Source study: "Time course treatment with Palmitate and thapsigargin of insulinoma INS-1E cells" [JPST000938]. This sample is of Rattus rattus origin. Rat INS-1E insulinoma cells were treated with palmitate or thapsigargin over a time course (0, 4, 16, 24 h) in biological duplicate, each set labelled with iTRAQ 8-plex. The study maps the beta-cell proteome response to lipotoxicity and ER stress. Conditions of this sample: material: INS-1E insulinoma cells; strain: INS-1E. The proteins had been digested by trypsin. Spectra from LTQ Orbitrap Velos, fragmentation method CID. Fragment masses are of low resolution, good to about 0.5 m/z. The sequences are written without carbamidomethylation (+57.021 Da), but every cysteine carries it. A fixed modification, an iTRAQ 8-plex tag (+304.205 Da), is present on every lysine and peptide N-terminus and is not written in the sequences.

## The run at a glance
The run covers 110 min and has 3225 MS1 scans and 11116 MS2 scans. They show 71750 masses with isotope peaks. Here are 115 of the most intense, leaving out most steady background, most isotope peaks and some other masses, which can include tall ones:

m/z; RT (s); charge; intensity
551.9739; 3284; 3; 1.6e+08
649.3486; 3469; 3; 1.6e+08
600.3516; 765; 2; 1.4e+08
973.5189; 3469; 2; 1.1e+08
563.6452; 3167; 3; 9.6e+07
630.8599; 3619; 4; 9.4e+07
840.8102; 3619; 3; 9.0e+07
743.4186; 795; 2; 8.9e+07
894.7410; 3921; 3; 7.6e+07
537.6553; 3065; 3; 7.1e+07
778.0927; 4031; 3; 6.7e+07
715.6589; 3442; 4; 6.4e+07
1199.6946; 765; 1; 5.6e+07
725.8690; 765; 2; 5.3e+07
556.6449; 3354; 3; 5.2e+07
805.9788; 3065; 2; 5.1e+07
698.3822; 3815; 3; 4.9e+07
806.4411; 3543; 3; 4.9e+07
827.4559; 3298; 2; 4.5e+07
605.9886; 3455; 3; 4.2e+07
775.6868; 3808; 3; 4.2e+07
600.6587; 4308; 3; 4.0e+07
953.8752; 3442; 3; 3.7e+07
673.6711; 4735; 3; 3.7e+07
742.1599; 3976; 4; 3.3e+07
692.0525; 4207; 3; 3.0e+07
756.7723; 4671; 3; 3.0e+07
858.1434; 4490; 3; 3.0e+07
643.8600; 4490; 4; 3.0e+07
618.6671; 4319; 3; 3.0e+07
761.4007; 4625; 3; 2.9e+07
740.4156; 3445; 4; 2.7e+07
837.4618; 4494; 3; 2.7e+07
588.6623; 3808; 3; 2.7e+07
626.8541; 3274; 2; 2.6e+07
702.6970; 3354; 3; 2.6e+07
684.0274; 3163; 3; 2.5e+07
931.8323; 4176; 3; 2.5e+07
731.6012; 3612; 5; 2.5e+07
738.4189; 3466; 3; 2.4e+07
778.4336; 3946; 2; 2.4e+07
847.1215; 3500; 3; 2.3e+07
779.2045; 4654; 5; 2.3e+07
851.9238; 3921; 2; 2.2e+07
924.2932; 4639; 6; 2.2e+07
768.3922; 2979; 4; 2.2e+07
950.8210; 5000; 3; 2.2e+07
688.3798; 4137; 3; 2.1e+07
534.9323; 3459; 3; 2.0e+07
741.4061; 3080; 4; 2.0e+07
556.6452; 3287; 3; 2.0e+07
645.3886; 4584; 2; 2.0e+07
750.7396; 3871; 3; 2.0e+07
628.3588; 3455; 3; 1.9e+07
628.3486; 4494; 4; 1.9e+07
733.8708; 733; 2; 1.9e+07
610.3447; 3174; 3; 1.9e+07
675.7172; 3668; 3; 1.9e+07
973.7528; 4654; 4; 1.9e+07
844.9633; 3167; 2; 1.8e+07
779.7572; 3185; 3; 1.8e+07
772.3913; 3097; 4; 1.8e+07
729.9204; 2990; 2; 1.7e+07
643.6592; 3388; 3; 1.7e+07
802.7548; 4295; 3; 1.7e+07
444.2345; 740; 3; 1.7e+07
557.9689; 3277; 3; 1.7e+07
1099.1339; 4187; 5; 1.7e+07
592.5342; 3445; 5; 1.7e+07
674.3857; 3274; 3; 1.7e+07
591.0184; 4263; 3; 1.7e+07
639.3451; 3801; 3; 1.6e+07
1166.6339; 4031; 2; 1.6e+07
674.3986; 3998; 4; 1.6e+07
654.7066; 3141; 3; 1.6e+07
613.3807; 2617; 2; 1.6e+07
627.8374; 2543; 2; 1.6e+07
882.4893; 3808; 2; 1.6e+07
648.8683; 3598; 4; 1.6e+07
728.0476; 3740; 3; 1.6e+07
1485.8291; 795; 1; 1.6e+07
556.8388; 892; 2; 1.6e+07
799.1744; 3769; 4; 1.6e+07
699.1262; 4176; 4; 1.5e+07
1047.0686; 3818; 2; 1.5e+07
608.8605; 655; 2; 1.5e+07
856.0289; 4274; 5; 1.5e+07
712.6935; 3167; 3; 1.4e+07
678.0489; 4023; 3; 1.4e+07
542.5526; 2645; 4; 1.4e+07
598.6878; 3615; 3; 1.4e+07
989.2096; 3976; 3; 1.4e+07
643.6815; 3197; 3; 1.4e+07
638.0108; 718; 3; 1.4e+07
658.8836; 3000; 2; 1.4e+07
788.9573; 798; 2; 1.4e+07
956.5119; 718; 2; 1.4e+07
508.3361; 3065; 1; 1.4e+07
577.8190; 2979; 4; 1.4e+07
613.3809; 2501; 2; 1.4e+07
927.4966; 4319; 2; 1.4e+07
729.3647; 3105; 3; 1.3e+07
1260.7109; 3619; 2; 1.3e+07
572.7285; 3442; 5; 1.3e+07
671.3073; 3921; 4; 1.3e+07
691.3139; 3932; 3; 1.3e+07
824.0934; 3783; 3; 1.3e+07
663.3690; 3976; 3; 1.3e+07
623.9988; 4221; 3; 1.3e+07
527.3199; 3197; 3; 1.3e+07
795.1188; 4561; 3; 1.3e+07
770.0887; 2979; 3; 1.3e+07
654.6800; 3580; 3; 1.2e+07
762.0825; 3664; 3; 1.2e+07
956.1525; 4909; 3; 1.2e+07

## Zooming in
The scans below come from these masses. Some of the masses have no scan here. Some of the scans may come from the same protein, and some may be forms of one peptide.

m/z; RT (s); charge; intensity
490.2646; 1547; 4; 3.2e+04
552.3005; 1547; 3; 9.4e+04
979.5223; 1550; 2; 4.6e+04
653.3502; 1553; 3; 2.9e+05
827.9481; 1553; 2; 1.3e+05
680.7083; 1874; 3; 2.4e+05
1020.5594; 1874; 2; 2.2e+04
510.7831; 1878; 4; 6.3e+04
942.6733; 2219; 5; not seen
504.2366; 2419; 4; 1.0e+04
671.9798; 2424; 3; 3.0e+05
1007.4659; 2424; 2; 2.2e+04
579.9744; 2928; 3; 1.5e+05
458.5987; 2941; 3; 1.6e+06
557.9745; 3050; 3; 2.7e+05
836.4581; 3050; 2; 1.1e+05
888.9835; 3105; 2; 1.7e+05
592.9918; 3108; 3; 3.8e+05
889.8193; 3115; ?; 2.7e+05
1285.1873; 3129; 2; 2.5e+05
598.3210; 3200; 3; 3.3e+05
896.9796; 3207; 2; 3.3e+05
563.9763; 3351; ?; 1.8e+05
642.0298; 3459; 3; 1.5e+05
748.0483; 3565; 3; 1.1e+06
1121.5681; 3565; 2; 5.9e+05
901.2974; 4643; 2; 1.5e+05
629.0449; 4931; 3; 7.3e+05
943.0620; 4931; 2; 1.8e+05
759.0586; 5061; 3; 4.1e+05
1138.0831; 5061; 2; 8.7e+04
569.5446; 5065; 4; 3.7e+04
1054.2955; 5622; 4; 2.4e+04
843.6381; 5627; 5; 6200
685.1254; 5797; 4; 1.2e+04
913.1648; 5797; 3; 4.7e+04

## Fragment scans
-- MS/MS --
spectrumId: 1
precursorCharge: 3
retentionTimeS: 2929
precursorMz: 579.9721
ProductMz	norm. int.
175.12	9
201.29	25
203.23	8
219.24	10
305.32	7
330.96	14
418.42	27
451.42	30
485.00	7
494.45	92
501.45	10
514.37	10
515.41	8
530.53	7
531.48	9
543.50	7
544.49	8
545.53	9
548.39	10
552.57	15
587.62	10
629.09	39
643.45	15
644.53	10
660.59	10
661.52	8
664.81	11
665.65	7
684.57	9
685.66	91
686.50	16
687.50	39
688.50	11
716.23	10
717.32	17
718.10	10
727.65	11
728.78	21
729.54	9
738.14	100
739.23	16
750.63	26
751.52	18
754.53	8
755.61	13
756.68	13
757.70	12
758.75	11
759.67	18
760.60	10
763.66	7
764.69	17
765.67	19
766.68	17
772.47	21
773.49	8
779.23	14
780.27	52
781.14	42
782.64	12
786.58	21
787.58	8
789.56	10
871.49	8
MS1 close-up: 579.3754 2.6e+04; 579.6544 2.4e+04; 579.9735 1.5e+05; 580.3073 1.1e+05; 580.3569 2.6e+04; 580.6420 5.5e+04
Suggested sequence: LM(ox)ADVVEEEARR
Chance of being right: 0.99
Could also be: none
Peak annotations: y1 at 175.12, b1 at 418.42, y8^2+ at 494.45, y10^2+ at 587.62, b11^2+ at 782.64, y6 at 789.56, y7-NH3 at 871.49

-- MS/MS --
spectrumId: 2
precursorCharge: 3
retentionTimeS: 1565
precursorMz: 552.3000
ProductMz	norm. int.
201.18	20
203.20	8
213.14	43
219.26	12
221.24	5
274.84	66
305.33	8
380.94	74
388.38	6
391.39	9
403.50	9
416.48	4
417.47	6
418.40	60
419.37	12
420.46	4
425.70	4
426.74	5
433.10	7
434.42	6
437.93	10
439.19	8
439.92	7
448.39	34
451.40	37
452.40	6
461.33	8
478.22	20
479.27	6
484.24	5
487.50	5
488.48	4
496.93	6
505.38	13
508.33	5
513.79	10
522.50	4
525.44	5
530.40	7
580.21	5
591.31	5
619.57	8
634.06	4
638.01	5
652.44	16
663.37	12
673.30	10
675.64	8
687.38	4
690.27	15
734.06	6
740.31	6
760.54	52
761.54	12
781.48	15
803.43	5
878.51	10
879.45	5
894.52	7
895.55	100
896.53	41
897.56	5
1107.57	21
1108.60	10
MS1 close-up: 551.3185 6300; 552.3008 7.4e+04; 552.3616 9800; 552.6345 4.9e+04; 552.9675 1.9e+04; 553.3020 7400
Suggested sequence: LSM(ox)ENPDPK
Chance of being right: 0.99
Could also be: none
Peak annotations: y2^2+ at 274.84, y4^2+ at 380.94, b4^2+ at 391.39, b1 at 418.40, b1 isotope at 419.37, y1-NH3 at 434.42, y5^2+ at 437.93, b5^2+ at 448.39, y1 at 451.40, y1 isotope at 452.40, b6^2+ at 496.93, b2 at 505.38, y2-H2O at 530.40, y8^2+ at 619.57, b3 at 652.44, y3 at 663.37, y4 at 760.54, y4 isotope at 761.54, b4 at 781.48, b5-NH3 at 878.51, b5-NH3 isotope at 879.45, b5 at 895.55, b5 isotope at 896.53, b7 at 1107.57, b7 isotope at 1108.60

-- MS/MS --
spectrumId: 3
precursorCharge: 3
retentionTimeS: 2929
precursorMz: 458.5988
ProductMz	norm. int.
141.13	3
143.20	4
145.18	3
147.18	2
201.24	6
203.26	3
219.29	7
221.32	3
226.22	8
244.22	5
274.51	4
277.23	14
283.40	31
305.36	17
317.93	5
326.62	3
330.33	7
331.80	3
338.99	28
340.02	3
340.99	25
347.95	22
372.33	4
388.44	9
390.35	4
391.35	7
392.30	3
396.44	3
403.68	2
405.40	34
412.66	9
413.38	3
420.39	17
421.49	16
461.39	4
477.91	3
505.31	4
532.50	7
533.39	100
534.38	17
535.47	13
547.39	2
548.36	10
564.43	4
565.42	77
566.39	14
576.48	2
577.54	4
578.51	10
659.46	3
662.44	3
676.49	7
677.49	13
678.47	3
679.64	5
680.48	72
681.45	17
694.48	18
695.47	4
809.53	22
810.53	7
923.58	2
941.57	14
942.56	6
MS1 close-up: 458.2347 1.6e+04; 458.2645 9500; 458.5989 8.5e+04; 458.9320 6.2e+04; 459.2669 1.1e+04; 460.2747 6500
Suggested sequence: M(ox)LDGSVK
Chance of being right: 0.70
Could also be: none
Peak annotations: b2^2+ at 283.40, y4-H2O^2+ at 338.99, b3^2+ at 340.99, y4^2+ at 347.95, y5^2+ at 405.40, b5^2+ at 412.66, y2-NH3 at 533.39, y2-NH3 isotope at 534.38, b2-H2O at 547.39, b2 at 565.42, b2 isotope at 566.39, b3-H2O at 662.44, y4-NH3 at 677.49, y4-NH3 isotope at 678.47, b3 at 680.48, b3 isotope at 681.45, y4 at 694.48, y4 isotope at 695.47, y5 at 809.53, y5 isotope at 810.53, b6 at 923.58

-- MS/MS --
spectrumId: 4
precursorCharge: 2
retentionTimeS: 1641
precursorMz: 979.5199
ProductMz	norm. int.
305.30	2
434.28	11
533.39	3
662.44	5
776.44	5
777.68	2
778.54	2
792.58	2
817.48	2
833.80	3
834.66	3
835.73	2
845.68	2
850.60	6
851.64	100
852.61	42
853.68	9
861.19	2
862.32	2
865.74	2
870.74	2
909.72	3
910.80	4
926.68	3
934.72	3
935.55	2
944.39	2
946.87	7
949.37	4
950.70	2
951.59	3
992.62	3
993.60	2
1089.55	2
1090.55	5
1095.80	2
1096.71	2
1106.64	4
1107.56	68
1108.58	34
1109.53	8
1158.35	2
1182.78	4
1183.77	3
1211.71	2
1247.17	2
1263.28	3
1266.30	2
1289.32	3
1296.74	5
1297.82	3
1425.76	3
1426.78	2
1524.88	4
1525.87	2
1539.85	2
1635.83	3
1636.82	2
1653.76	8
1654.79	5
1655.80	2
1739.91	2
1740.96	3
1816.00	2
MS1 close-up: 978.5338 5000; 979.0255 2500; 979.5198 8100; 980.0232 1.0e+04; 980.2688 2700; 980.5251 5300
Suggested sequence: EVENSEDPKFR
Chance of being right: 0.99
Could also be: none
Peak annotations: y2-NH3 at 305.30, b1 at 434.28, b2 at 533.39, b3 at 662.44, b4 at 776.44, y4 at 851.64, y4 isotope at 852.61, b6 at 992.62, b6 isotope at 993.60, b7-H2O at 1089.55, b7-NH3 at 1090.55, y6 at 1095.80, b7 at 1107.56, b7 isotope at 1108.58, y7 at 1182.78, y7 isotope at 1183.77, y8 at 1296.74, y8 isotope at 1297.82, y9 at 1425.76, y9 isotope at 1426.78, y10 at 1524.88, y10 isotope at 1525.87

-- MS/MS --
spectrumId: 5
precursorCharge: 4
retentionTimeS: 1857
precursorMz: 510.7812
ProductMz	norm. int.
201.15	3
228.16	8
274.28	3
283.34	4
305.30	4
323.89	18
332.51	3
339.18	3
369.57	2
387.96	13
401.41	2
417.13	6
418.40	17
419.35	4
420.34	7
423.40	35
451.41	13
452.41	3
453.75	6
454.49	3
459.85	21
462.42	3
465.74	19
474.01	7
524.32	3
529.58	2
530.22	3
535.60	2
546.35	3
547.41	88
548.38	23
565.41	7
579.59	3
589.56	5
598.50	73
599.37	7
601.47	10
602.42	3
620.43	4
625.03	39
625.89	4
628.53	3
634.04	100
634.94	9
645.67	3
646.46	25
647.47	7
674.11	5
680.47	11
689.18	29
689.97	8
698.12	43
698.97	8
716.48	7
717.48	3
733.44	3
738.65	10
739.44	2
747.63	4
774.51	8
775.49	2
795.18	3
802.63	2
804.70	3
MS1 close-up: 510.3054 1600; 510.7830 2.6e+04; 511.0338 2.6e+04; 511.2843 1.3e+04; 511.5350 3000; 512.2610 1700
Suggested sequence: LEVQATDREENK
Chance of being right: 0.90
Could also be: none
Peak annotations: b3^2+ at 323.89, b4^2+ at 387.96, b1 at 418.40, b1 isotope at 419.35, y1 at 451.41, y1 isotope at 452.41, y9^3+ at 465.74, b2 at 547.41, y2 at 565.41, y7^2+ at 598.50, y8-H2O^2+ at 625.03, y8^2+ at 634.04, b3 at 646.46, b3 isotope at 647.47, y9^2+ at 698.12, b10^2+ or y10-H2O^2+ at 738.65, b4 at 774.51, b4 isotope at 775.49

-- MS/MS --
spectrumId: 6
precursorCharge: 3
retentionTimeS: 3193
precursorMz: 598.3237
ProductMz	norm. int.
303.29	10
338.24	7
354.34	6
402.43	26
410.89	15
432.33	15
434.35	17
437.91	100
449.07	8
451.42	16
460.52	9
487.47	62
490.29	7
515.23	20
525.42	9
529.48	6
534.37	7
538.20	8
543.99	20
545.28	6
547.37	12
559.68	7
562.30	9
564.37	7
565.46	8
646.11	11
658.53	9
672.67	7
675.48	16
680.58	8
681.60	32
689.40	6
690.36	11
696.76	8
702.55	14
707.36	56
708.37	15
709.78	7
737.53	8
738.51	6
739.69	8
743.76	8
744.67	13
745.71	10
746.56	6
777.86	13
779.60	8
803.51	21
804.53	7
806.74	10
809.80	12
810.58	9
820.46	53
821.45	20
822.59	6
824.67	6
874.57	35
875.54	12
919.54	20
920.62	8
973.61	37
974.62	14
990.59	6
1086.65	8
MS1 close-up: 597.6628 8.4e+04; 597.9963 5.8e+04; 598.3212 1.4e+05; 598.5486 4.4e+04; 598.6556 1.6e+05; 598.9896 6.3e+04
Suggested sequence: ELQQAVLQM(ox)EQR
Chance of being right: 0.99
Could also be: none
Peak annotations: y2 at 303.29, y5^2+ at 354.34, y6^2+ at 410.89, y3 at 432.33, b1 at 434.35, b5^2+ at 437.91, y7-H2O^2+ at 451.42, y7^2+ at 460.52, b6^2+ at 487.47, b2-H2O at 529.48, b7^2+ at 543.99, b2 at 547.37, y4-NH3 at 562.30, b3-NH3 at 658.53, b3 at 675.48, y11^2+ at 680.58, b9^2+ at 681.60, y5-H2O at 689.40, y5-NH3 at 690.36, y5 at 707.36, y5 isotope at 708.37, b4 at 803.51, b4 isotope at 804.53, y6 at 820.46, y6 isotope at 821.45, b5 at 874.57, b5 isotope at 875.54, y7 at 919.54, y7 isotope at 920.62, b6 at 973.61, b6 isotope at 974.62, y8 at 990.59, b7 at 1086.65

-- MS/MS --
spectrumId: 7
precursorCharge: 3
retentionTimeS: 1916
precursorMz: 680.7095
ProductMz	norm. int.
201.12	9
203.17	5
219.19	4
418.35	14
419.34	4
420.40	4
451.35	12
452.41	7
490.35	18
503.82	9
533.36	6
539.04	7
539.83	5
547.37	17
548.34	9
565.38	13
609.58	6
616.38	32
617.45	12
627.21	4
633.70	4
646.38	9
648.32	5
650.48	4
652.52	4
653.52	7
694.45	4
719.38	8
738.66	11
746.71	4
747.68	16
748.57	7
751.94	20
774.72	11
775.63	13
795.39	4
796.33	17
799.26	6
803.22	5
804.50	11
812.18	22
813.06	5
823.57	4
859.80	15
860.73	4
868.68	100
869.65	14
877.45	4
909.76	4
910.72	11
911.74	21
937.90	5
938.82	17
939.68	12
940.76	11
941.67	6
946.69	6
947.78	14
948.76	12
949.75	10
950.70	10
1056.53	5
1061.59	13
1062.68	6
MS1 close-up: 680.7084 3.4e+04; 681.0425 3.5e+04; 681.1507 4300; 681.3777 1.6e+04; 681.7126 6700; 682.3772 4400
Same neutral mass as scan 5, at another charge. Recurring here: scan 5's b1, b2, b3, y1 and y2.
Suggested sequence: LEVQATDREENK
Chance of being right: 0.99
Could also be: none
Peak annotations: b1 at 418.35, b1 isotope at 419.34, y1 at 451.35, y5^2+ at 490.35, b2 at 547.37, y2 at 565.38, b8^2+ at 609.58, b3 at 646.38, y3 at 694.45, b10^2+ or y10-H2O^2+ at 738.66, y10^2+ at 747.68, b11^2+ at 795.39, y11^2+ at 812.18, y4 at 823.57, b6 at 946.69, b7 at 1061.59, b7 isotope at 1062.68

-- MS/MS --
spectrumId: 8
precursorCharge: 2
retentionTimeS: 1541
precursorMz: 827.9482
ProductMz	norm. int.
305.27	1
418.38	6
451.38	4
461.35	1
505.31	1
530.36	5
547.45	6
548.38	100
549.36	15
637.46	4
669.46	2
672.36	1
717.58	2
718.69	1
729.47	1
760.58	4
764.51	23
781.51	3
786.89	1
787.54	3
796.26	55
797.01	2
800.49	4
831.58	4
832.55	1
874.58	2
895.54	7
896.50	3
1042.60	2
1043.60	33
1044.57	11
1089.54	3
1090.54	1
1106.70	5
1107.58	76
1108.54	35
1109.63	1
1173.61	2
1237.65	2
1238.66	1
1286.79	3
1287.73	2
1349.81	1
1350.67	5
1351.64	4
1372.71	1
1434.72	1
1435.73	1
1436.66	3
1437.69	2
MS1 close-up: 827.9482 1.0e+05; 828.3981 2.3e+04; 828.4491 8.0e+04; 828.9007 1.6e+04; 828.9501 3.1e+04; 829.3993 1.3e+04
The same neutral mass as scan 2, in a different charge state and at about the same time. The peaks in common include scan 2's b1, b4, b5, b7, y1 and y4.
Suggested sequence: LSM(ox)ENPDPK
Chance of being right: 0.99
Could also be: none
Peak annotations: b1 at 418.38, y1 at 451.38, y2-H2O at 530.36, y2 at 548.38, y2 isotope at 549.36, y4 at 760.58, b4-NH3 at 764.51, b4 at 781.51, b5 at 895.54, b5 isotope at 896.50, b7-H2O at 1089.54, b7 at 1107.58, b7 isotope at 1108.54, y8 at 1237.65, y8 isotope at 1238.66

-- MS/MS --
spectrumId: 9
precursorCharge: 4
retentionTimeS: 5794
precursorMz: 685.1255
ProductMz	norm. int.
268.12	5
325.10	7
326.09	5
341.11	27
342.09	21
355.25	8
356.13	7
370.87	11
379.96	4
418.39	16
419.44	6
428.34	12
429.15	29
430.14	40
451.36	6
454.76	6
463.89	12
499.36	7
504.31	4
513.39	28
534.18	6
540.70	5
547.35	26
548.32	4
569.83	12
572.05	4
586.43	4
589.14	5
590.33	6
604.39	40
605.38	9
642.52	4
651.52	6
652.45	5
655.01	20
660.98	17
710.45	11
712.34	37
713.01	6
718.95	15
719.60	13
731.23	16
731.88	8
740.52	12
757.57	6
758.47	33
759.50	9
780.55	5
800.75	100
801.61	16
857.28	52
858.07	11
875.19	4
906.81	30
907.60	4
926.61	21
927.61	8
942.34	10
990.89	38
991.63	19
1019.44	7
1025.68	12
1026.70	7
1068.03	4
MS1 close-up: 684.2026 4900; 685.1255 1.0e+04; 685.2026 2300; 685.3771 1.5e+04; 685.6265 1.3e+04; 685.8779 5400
Suggested sequence: LEGPGPAVLYQEVDEAIHQLVR
Chance of being right: 0.99
Could also be: none
Peak annotations: b1 at 418.39, b1 isotope at 419.44, b6^2+ at 428.34, b8^2+ at 513.39, b2 at 547.35, b2 isotope at 548.32, b3-H2O at 586.43, b3 at 604.39, b3 isotope at 605.38, y11^2+ at 655.01, y17^3+ at 660.98, y19^3+ at 712.34, y12^2+ at 718.95, y20^3+ at 731.23, b5-H2O at 740.52, b5 at 758.47, b5 isotope at 759.50, y13^2+ at 800.75, y14^2+ at 857.28, y15^2+ at 906.81, b7 at 926.61, b7 isotope at 927.61, y16^2+ at 942.34, y17^2+ at 990.89, b8 at 1025.68, b8 isotope at 1026.70

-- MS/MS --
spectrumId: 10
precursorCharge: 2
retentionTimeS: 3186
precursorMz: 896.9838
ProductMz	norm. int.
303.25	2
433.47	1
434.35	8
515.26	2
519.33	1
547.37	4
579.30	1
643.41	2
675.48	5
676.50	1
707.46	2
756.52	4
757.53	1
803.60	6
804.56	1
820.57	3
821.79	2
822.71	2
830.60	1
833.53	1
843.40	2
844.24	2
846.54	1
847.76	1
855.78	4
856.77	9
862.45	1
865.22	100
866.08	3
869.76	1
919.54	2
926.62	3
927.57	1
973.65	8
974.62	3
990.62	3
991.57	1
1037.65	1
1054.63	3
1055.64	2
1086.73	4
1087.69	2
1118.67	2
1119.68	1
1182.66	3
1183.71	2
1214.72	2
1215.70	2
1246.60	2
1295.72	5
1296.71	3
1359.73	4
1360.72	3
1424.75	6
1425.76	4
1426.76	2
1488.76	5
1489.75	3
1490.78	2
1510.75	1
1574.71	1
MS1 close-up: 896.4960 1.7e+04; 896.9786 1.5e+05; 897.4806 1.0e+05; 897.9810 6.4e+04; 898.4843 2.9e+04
Same neutral mass as scan 6, in a different charge state and at about the same time. The peaks in common include scan 6's b2, b3, b4, b6, b7, y2, y6 and y8.
Suggested sequence: ELQQAVLQM(ox)EQR
Chance of being right: 0.90
Could also be: none
Peak annotations: y2 at 303.25, b1 at 434.35, b2 at 547.37, y4 at 579.30, b3 at 675.48, b3 isotope at 676.50, b4 at 803.60, b4 isotope at 804.56, y6 at 820.57, b5-H2O at 856.77, b6 at 973.65, b6 isotope at 974.62, y8 at 990.62, y8 isotope at 991.57, b7 at 1086.73, b7 isotope at 1087.69, y9 at 1118.67, y9 isotope at 1119.68, b8 at 1214.72, b8 isotope at 1215.70, y10 at 1246.60, y11 at 1359.73, y11 isotope at 1360.72

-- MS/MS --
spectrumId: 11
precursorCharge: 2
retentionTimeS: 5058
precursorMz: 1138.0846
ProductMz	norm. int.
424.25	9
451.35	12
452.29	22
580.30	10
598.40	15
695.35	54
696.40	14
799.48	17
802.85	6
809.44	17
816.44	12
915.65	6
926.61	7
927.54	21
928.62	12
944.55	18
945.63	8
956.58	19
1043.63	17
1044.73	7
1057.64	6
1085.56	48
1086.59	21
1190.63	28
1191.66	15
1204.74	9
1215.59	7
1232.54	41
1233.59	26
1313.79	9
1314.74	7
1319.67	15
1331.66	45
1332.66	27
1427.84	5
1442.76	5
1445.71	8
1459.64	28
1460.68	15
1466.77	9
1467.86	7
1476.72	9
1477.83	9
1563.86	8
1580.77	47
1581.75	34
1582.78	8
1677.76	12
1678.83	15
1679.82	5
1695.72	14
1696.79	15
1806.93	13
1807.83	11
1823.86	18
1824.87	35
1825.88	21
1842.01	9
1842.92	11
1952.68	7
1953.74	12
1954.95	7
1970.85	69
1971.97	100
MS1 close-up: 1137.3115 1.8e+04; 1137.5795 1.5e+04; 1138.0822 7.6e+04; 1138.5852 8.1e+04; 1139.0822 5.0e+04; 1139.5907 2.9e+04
Suggested sequence: FQDNFEFVQW(diox)FK
Chance of being right: 0.90
Could also be: none
Peak annotations: a1 at 424.25, y1 at 451.35, b1 at 452.29, b2 at 580.30, y2 at 598.40, b3 at 695.35, b3 isotope at 696.40, y3-NH3 at 799.48, b4 at 809.44, y3 at 816.44, y4-H2O at 926.61, y4-NH3 at 927.54, y4-NH3 isotope at 928.62, y4 at 944.55, y4 isotope at 945.63, b5 at 956.58, y5 at 1043.63, y5 isotope at 1044.73, a6 at 1057.64, b6 at 1085.56, b6 isotope at 1086.59, y6 at 1190.63, y6 isotope at 1191.66, b7-NH3 at 1215.59, b7 at 1232.54, b7 isotope at 1233.59, y7 at 1319.67, b8 at 1331.66, b8 isotope at 1332.66, b9-NH3 at 1442.76, b9 at 1459.64, b9 isotope at 1460.68, y8 at 1466.77, y8 isotope at 1467.86, y9-NH3 at 1563.86, y9 at 1580.77, y9 isotope at 1581.75, b10 at 1677.76, y10-NH3 at 1678.83, y10-NH3 isotope at 1679.82, y10 at 1695.72, y10 isotope at 1696.79, b11-H2O or y11-NH3 at 1806.93, y11 at 1823.86, b11 at 1824.87, b11 isotope at 1825.88

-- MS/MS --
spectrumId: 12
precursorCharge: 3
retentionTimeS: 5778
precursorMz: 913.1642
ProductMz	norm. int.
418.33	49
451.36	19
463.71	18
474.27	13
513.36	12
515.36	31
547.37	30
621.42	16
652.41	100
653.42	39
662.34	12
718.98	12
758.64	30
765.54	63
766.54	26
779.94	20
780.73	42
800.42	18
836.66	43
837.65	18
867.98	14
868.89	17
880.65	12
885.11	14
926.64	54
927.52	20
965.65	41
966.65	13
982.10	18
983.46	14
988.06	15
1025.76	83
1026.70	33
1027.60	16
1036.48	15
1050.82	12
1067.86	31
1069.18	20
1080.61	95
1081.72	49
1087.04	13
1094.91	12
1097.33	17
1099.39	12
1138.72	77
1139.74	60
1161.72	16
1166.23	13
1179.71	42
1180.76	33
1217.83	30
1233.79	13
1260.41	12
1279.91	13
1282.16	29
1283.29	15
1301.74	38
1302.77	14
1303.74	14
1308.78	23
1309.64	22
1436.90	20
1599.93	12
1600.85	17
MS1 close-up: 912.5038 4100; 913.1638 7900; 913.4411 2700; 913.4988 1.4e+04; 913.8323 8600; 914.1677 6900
Same neutral mass as scan 9, at another charge and at about the same time. Recurring here: scan 9's b1, b2, b5, b7, b8, b8^2+, y12^2+ and y13^2+.
Suggested sequence: LEGPGPAVLYQEVDEAIHQLVR
Chance of being right: 0.99
Could also be: none
Peak annotations: b1 at 418.33, b8^2+ at 513.36, y4 at 515.36, b2 at 547.37, y5 at 652.41, y5 isotope at 653.42, y12^2+ at 718.98, b5 at 758.64, y6 at 765.54, y6 isotope at 766.54, b12^2+ at 779.94, y13^2+ at 800.42, y7 at 836.66, y7 isotope at 837.65, b7 at 926.64, b7 isotope at 927.52, y8 at 965.65, y8 isotope at 966.65, b8 at 1025.76, b8 isotope at 1026.70, y19^2+ at 1067.86, y9 at 1080.61, y9 isotope at 1081.72, b9 at 1138.72, b9 isotope at 1139.74, y10-H2O at 1161.72, y10 at 1179.71, y10 isotope at 1180.76, b21^2+ at 1282.16, b10 at 1301.74, b10 isotope at 1302.77, y11 at 1308.78, y11 isotope at 1309.64, y12 at 1436.90, y13 at 1599.93

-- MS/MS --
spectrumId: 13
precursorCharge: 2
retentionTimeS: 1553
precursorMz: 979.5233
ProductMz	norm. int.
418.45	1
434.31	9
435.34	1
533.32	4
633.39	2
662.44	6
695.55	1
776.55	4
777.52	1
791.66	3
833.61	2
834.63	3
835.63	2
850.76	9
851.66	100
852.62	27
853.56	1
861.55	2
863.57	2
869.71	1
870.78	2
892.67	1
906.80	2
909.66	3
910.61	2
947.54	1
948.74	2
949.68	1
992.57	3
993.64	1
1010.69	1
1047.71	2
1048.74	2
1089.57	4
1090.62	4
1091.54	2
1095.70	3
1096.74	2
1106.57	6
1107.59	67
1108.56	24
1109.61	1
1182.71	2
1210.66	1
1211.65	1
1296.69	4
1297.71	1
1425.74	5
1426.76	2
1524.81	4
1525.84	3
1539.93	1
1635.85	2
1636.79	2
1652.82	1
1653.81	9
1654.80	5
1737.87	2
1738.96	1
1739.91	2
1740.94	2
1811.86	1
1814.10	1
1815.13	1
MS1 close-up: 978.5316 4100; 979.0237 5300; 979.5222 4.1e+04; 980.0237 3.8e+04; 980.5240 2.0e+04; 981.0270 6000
Same precursor as scan 4. The peaks in common include scan 4's b6, b7, y4, y6, y7, y8, y9 and y10.
Suggested sequence: EVENSEDPKFR
Chance of being right: 0.99
Could also be: none
Peak annotations: b1 at 434.31, b1 isotope at 435.34, b2 at 533.32, b3 at 662.44, b4 at 776.55, b4 isotope at 777.52, y4-NH3 at 834.63, y4-NH3 isotope at 835.63, y4 at 851.66, y4 isotope at 852.62, y5-H2O at 948.74, b6 at 992.57, b6 isotope at 993.64, b7-H2O at 1089.57, y6 at 1095.70, y6 isotope at 1096.74, b7 at 1107.59, b7 isotope at 1108.56, y7 at 1182.71, y8 at 1296.69, y8 isotope at 1297.71, y9 at 1425.74, y9 isotope at 1426.76, y10 at 1524.81, y10 isotope at 1525.84, b9 at 1636.79

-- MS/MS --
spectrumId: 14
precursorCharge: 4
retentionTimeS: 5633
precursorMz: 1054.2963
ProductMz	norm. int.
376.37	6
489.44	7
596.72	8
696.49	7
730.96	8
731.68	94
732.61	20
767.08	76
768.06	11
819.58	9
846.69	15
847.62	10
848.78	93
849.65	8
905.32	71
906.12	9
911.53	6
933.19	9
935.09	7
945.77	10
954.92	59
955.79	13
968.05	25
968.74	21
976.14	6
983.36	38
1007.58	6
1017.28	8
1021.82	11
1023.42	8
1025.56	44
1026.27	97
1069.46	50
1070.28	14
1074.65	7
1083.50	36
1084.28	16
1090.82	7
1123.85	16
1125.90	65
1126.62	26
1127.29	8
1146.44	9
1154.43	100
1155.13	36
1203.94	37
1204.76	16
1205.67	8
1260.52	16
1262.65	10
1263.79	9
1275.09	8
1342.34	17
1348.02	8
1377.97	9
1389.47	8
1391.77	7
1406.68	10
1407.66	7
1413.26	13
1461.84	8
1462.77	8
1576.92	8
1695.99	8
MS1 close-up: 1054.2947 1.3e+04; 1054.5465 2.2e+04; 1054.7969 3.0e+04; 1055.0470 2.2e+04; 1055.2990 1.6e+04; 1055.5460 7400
Suggested sequence: ALCGLTEAAAQAAYLVGISDPNSQAGHQGLVDPIQFAR
Chance of being right: 0.90
Could also be: none
Peak annotations: b1 at 376.37, b2 at 489.44, y6 or b12^2+ at 731.68, b13^2+ at 767.08, b5 at 819.58, y7 at 846.69, y7 isotope at 847.62, y18^2+ at 968.05, y19^2+ at 1025.56, y20^2+ at 1069.46, b19^2+ at 1083.50, y21^2+ at 1125.90, y22^2+ at 1154.43, y23^2+ at 1203.94, y24^2+ at 1260.52, b10 at 1262.65, b10 isotope at 1263.79, b25^2+ at 1389.47, b12 at 1461.84, b12 isotope at 1462.77, b14 at 1695.99

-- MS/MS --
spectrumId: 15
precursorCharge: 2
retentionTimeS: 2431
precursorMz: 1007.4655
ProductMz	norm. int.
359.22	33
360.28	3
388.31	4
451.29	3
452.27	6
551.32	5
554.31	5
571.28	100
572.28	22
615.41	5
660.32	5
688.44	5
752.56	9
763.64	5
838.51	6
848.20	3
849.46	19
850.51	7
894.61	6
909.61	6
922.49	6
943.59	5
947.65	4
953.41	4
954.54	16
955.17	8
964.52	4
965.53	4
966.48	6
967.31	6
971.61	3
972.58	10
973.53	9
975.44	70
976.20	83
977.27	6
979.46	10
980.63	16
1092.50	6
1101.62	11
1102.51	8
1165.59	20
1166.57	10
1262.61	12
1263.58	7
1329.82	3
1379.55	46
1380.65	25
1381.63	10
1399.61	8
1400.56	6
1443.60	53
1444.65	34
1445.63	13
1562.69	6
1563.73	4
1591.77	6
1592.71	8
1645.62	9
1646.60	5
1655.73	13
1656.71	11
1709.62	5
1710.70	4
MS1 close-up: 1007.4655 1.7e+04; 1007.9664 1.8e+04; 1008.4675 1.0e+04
Suggested sequence: M(ox)YHGIQDYDPDSPR
Chance of being right: 0.99
Could also be: none
Peak annotations: y3 at 359.22, y3 isotope at 360.28, b1 at 452.27, y5-NH3 at 554.31, y5 at 571.28, y5 isotope at 572.28, b2 at 615.41, b3 at 752.56, y7 at 849.46, y7 isotope at 850.51, a5 at 894.61, b5 at 922.49, y8 at 964.52, y9 at 1092.50, b7 at 1165.59, b7 isotope at 1166.57, y11 at 1262.61, y11 isotope at 1263.58, y12 at 1399.61, y12 isotope at 1400.56, b9 at 1443.60, b9 isotope at 1444.65, y13 at 1562.69, y13 isotope at 1563.73, b11 at 1655.73, b11 isotope at 1656.71

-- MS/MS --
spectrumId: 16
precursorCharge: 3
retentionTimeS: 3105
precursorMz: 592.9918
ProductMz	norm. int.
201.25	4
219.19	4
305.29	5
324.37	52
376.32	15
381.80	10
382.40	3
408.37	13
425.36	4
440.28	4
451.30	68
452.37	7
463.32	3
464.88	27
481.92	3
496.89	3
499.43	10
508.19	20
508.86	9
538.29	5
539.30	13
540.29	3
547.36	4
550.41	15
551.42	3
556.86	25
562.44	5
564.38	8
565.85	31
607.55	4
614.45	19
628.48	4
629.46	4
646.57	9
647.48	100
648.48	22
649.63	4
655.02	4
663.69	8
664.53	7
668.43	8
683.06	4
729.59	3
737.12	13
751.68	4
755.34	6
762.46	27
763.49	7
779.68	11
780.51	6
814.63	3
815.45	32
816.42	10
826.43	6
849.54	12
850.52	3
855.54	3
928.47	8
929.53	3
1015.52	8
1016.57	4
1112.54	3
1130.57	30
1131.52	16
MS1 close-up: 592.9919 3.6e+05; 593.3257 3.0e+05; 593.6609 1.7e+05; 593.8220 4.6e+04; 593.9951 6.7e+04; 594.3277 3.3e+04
Suggested sequence: AYEM(ox)LSDPVK
Chance of being right: 0.99
Could also be: none
Peak annotations: y3^2+ at 324.37, b1 at 376.32, y4^2+ at 381.80, b4^2+ at 408.37, y5^2+ at 425.36, y1 at 451.30, y1 isotope at 452.37, b5^2+ at 464.88, y6^2+ at 481.92, b6-H2O^2+ at 499.43, b6^2+ at 508.19, b2 at 539.30, b2 isotope at 540.29, y2 at 550.41, y2 isotope at 551.42, b7-H2O^2+ at 556.86, b7^2+ at 565.85, b8^2+ at 614.45, y3-H2O at 629.46, y3 at 647.48, y3 isotope at 648.48, b9^2+ at 663.69, b3 at 668.43, y4 at 762.46, y4 isotope at 763.49, b4 at 815.45, b4 isotope at 816.42, y5 at 849.54, y5 isotope at 850.52, b5 at 928.47, b5 isotope at 929.53, b6 at 1015.52, b6 isotope at 1016.57, b7-H2O at 1112.54, b7 at 1130.57, b7 isotope at 1131.52

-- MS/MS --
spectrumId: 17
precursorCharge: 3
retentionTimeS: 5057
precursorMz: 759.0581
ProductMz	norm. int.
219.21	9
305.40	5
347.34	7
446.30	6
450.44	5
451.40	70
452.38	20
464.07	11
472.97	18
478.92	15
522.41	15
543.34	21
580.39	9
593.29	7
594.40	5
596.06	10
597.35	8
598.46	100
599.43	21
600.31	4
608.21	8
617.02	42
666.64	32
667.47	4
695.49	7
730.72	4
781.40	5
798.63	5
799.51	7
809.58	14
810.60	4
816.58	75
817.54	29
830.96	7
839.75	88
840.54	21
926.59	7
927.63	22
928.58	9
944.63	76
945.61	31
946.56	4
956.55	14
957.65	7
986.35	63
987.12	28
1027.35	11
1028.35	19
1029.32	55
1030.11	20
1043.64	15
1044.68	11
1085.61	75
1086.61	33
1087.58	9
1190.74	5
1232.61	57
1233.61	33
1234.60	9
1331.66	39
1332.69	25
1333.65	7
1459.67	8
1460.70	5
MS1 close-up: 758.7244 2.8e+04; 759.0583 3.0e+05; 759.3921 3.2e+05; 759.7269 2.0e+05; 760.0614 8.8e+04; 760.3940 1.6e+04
The same neutral mass as scan 11, in a different charge state and at about the same time. The peaks in common include that scan's b8, b9, y1, y2, y3, y4, y5 and y6.
Suggested sequence: FQDNFEFVQW(diox)FK
Chance of being right: 0.90
Could also be: none
Peak annotations: y1 at 451.40, y4^2+ at 472.97, b5^2+ at 478.92, y5^2+ at 522.41, b6^2+ at 543.34, b2 at 580.39, y6^2+ at 596.06, y2 at 598.46, y2 isotope at 599.43, b7^2+ at 617.02, b8^2+ at 666.64, b3 at 695.49, b9^2+ at 730.72, y3-H2O at 798.63, y3-NH3 at 799.51, b4 at 809.58, b4 isotope at 810.60, y3 at 816.58, y3 isotope at 817.54, b10^2+ at 839.75, y4-H2O at 926.59, y4-NH3 at 927.63, y4 at 944.63, y4 isotope at 945.61, b5 at 956.55, b5 isotope at 957.65, y5 at 1043.64, y5 isotope at 1044.68, b6 at 1085.61, b6 isotope at 1086.61, y6 at 1190.74, b7 at 1232.61, b7 isotope at 1233.61, b8 at 1331.66, b8 isotope at 1332.69, b9 at 1459.67, b9 isotope at 1460.70

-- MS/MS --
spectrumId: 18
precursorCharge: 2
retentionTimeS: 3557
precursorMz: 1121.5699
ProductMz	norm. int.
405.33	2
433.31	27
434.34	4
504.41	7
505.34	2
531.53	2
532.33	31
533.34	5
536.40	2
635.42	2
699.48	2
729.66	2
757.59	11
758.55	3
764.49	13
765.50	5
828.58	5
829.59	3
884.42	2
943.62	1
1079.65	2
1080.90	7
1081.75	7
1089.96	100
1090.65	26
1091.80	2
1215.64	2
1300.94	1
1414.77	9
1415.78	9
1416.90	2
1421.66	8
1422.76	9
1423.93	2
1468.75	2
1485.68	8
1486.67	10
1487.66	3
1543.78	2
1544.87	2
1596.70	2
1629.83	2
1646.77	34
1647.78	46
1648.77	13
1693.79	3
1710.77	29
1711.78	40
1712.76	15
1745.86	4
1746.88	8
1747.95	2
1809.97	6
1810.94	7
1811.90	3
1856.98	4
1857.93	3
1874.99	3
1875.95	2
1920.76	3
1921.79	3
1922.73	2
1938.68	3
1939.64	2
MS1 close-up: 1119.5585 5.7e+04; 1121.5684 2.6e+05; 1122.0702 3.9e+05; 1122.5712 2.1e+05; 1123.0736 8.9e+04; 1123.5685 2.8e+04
Suggested sequence: QVPQPSSASLDEYTLM(ox)R
Chance of being right: 0.99
Could also be: none
Peak annotations: a1 at 405.33, b1 at 433.31, b1 isotope at 434.34, a2 at 504.41, b2 at 532.33, b2 isotope at 533.34, y4 at 536.40, b4 at 757.59, b4 isotope at 758.55, y6 at 828.58, y6 isotope at 829.59, b11 at 1414.77, b11 isotope at 1415.78, y13 at 1485.68, b12 at 1543.78, y14-NH3 at 1596.70, y15-NH3 at 1693.79, y15 at 1710.77, y16 at 1809.97, y16 isotope at 1810.94

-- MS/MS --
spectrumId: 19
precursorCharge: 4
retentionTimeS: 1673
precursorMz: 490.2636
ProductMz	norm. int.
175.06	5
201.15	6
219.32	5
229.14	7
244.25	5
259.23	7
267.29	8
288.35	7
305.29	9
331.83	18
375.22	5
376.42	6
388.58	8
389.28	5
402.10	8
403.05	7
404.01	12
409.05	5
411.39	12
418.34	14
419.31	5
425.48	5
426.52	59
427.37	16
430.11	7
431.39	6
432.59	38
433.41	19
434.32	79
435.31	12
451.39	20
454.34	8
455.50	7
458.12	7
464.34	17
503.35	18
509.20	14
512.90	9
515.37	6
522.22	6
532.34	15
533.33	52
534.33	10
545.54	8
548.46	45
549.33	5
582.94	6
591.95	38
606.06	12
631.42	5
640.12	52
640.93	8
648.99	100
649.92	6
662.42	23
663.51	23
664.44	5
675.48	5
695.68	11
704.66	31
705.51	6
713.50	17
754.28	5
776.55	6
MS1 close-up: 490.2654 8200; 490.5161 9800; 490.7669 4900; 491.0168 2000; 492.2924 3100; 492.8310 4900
The same neutral mass as scan 4, in a different charge state. The peaks in common include scan 4's b1, b2, b3 and b4.
Suggested sequence: EVENSEDPKFR
Chance of being right: 0.99
Could also be: none
Peak annotations: y1 at 175.06, y2-NH3 at 305.29, y4^2+ at 426.52, b5^2+ at 432.59, b1 at 434.32, b1 isotope at 435.31, y10^3+ at 509.20, b2-H2O at 515.37, b2 at 533.33, b2 isotope at 534.33, b7-H2O^2+ at 545.54, y6^2+ at 548.46, y7^2+ at 591.95, y8^2+ at 648.99, b3 at 662.42, y9^2+ at 713.50, b4 at 776.55

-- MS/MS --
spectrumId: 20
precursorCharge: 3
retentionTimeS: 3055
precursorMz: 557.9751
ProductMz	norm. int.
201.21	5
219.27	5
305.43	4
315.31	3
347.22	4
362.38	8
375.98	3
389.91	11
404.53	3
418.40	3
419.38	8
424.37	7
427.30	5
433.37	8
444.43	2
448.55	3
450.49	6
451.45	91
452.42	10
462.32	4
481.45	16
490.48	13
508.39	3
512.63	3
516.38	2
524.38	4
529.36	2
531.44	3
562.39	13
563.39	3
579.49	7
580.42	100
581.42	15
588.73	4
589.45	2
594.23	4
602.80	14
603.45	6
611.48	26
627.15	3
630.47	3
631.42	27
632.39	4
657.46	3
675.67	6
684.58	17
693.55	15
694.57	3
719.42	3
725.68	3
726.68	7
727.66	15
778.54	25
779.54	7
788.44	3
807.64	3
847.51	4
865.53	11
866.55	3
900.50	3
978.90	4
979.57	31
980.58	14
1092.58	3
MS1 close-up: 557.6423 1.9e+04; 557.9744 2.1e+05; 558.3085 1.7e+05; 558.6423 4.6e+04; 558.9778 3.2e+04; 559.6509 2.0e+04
Suggested sequence: GGPDFSNLEK
Chance of being right: 0.99
Could also be: none
Peak annotations: b1 at 362.38, b5^2+ at 389.91, b2 at 419.38, b6^2+ or y1-H2O at 433.37, y1 at 451.45, y1 isotope at 452.42, b7-H2O^2+ at 481.45, b7^2+ at 490.48, b3 at 516.38, y2-H2O at 562.39, y2 at 580.42, y2 isotope at 581.42, b9^2+ at 611.48, b4 at 631.42, b4 isotope at 632.39, y3 at 693.55, y3 isotope at 694.57, b5 at 778.54, b5 isotope at 779.54, y4 at 807.64, b6-H2O at 847.51, b6 at 865.53, b6 isotope at 866.55, b7 at 979.57, b7 isotope at 980.58, b8 at 1092.58

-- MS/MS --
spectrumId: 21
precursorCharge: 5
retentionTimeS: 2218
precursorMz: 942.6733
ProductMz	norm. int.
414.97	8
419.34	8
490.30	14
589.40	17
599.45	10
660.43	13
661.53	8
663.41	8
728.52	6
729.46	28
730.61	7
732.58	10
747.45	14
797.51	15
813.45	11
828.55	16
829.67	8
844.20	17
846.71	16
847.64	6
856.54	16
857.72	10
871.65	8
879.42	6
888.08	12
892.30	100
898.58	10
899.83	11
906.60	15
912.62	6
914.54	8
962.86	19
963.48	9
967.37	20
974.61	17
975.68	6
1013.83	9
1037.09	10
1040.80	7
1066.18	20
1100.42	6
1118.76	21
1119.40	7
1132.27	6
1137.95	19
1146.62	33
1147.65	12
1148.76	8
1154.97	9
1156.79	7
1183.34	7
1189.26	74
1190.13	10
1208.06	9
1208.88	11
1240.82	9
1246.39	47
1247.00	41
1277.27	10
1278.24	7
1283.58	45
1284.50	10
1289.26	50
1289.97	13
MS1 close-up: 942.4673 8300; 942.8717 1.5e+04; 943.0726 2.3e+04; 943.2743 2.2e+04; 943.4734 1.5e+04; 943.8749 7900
Suggested sequence: unknown

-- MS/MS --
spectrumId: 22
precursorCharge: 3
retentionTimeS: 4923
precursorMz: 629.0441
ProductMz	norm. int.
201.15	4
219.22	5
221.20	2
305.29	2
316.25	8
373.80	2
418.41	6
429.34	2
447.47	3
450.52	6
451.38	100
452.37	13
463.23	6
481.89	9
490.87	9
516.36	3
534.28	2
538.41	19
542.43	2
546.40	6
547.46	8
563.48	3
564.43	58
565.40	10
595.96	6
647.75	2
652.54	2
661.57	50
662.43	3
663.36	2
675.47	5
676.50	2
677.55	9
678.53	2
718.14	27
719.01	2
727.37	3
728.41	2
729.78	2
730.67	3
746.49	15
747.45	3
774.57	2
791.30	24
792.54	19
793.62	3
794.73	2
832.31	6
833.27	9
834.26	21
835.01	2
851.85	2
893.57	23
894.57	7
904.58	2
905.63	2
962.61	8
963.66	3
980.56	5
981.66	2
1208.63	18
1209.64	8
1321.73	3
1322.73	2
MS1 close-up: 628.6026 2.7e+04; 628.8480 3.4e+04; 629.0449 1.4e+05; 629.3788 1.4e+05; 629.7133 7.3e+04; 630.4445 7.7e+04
Suggested sequence: LQEAFSLDLLK
Chance of being right: 0.99
Could also be: none
Peak annotations: b1 at 418.41, b5^2+ at 447.47, y1 at 451.38, y1 isotope at 452.37, b6-H2O^2+ at 481.89, b6^2+ at 490.87, b7-H2O^2+ at 538.41, y2 at 564.43, y2 isotope at 565.40, b8-H2O^2+ at 595.96, b9^2+ at 661.57, b3 at 675.47, b3 isotope at 676.50, y3 at 677.55, y3 isotope at 678.53, b10^2+ at 718.14, b4 at 746.49, b4 isotope at 747.45, y4-H2O at 774.57, y4 at 792.54, y4 isotope at 793.62, b5 at 893.57, b5 isotope at 894.57, y5 at 905.63, b6-H2O at 962.61, b6-H2O isotope at 963.66, b6 at 980.56, b6 isotope at 981.66, b8 at 1208.63, b8 isotope at 1209.64, b9 at 1321.73, b9 isotope at 1322.73

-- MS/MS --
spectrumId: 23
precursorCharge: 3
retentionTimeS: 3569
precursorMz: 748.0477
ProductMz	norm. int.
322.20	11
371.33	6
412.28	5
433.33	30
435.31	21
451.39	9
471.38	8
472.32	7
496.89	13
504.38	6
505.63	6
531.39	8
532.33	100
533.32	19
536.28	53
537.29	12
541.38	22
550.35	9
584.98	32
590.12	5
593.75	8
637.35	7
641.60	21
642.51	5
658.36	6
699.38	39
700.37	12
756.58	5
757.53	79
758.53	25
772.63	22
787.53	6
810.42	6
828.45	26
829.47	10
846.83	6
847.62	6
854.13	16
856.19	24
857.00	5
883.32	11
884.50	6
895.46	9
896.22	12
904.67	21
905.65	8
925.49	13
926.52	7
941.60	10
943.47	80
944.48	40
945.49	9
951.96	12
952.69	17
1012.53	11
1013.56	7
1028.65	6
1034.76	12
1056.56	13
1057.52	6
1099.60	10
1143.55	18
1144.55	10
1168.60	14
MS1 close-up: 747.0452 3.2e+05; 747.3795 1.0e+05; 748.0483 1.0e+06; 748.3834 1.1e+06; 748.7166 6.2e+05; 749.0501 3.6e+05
Same neutral mass as scan 18, in a different charge state and at about the same time. The peaks in common include scan 18's b1, b2, b4, y4 and y6.
Suggested sequence: QVPQPSSASLDEYTLM(ox)R
Chance of being right: 0.99
Could also be: none
Peak annotations: y2 at 322.20, b1 at 433.33, y3 at 435.31, a2 at 504.38, b2 at 532.33, b2 isotope at 533.32, y4 at 536.28, y4 isotope at 537.29, b8-H2O^2+ at 541.38, b8^2+ at 550.35, b9-H2O^2+ at 584.98, b10-H2O^2+ at 641.60, y5 at 699.38, y5 isotope at 700.37, b4 at 757.53, b4 isotope at 758.53, b12^2+ at 772.63, y6-H2O at 810.42, y6 at 828.45, y6 isotope at 829.47, b13^2+ at 854.13, y15^2+ at 856.19, b14-H2O^2+ at 895.46, b14^2+ at 904.67, y7-H2O at 925.49, b6 at 941.60, y7 at 943.47, y7 isotope at 944.48, b7 at 1028.65, b16^2+ at 1034.76, y8 at 1056.56, y8 isotope at 1057.52, b8 at 1099.60, y9 at 1143.55, y9 isotope at 1144.55

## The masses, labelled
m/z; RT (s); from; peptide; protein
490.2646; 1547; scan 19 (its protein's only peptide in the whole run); EVENSEDPKFR; Vcl (rests on one peptide)
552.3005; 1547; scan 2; LSM(ox)ENPDPK; Irs2
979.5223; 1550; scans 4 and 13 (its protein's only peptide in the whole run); EVENSEDPKFR; Vcl (rests on one peptide)
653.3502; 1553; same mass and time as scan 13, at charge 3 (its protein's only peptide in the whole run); EVENSEDPKFR; Vcl (rests on one peptide)
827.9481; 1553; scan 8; LSM(ox)ENPDPK; Irs2
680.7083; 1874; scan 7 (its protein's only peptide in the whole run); LEVQATDREENK; Top1 (rests on one peptide)
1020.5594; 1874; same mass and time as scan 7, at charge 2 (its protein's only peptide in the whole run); LEVQATDREENK; Top1 (rests on one peptide)
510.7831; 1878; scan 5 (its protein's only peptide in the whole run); LEVQATDREENK; Top1 (rests on one peptide)
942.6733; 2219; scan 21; unknown; -
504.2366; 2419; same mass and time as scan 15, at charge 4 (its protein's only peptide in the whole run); M(ox)YHGIQDYDPDSPR; Phyh (rests on one peptide)
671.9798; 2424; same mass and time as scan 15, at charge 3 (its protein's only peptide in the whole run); M(ox)YHGIQDYDPDSPR; Phyh (rests on one peptide)
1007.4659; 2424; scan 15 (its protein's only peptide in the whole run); M(ox)YHGIQDYDPDSPR; Phyh (rests on one peptide)
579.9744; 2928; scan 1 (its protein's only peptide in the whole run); LM(ox)ADVVEEEARR; Dcp1a (rests on one peptide)
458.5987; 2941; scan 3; M(ox)LDGSVK (uncertain); a variant or close relative of Tln1, if the peptide is right
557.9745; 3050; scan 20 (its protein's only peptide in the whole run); GGPDFSNLEK; Nudcd2 (rests on one peptide)
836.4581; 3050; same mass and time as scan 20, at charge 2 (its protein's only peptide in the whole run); GGPDFSNLEK; Nudcd2 (rests on one peptide)
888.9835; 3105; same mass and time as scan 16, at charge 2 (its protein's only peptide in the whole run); AYEM(ox)LSDPVK; Dnajc2 (rests on one peptide)
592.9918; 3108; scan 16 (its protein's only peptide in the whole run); AYEM(ox)LSDPVK; Dnajc2 (rests on one peptide)
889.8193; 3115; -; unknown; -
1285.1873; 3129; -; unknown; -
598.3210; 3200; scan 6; ELQQAVLQM(ox)EQR; Nucb1
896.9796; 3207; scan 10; ELQQAVLQM(ox)EQR; Nucb1
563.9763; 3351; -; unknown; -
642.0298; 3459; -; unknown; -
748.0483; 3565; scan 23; QVPQPSSASLDEYTLM(ox)R; Irs2
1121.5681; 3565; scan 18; QVPQPSSASLDEYTLM(ox)R; Irs2
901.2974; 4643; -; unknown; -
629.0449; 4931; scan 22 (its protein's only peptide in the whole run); LQEAFSLDLLK; Mrpl44 (rests on one peptide)
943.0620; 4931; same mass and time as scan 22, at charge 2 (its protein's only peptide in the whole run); LQEAFSLDLLK; Mrpl44 (rests on one peptide)
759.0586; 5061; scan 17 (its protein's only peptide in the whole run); FQDNFEFVQW(diox)FK; Mapre1 (rests on one peptide)
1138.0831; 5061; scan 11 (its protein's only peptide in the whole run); FQDNFEFVQW(diox)FK; Mapre1 (rests on one peptide)
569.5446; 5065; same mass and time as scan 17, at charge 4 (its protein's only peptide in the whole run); FQDNFEFVQW(diox)FK; Mapre1 (rests on one peptide)
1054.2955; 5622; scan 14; ALCGLTEAAAQAAYLVGISDPNSQAGHQGLVDPIQFAR; a variant or close relative of Tln1
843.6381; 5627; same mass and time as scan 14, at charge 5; ALCGLTEAAAQAAYLVGISDPNSQAGHQGLVDPIQFAR; a variant or close relative of Tln1
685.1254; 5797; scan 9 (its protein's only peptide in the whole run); LEGPGPAVLYQEVDEAIHQLVR; Arhgef40 (rests on one peptide)
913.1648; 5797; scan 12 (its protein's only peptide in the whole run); LEGPGPAVLYQEVDEAIHQLVR; Arhgef40 (rests on one peptide)

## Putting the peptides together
- Scans 2, 8, 18 and 23: 2 peptides of Insulin receptor substrate 2 (Irs2, F1MAL5, Rattus norvegicus). These scans cover residues 583-599 and 744-752 of its 1327 residues.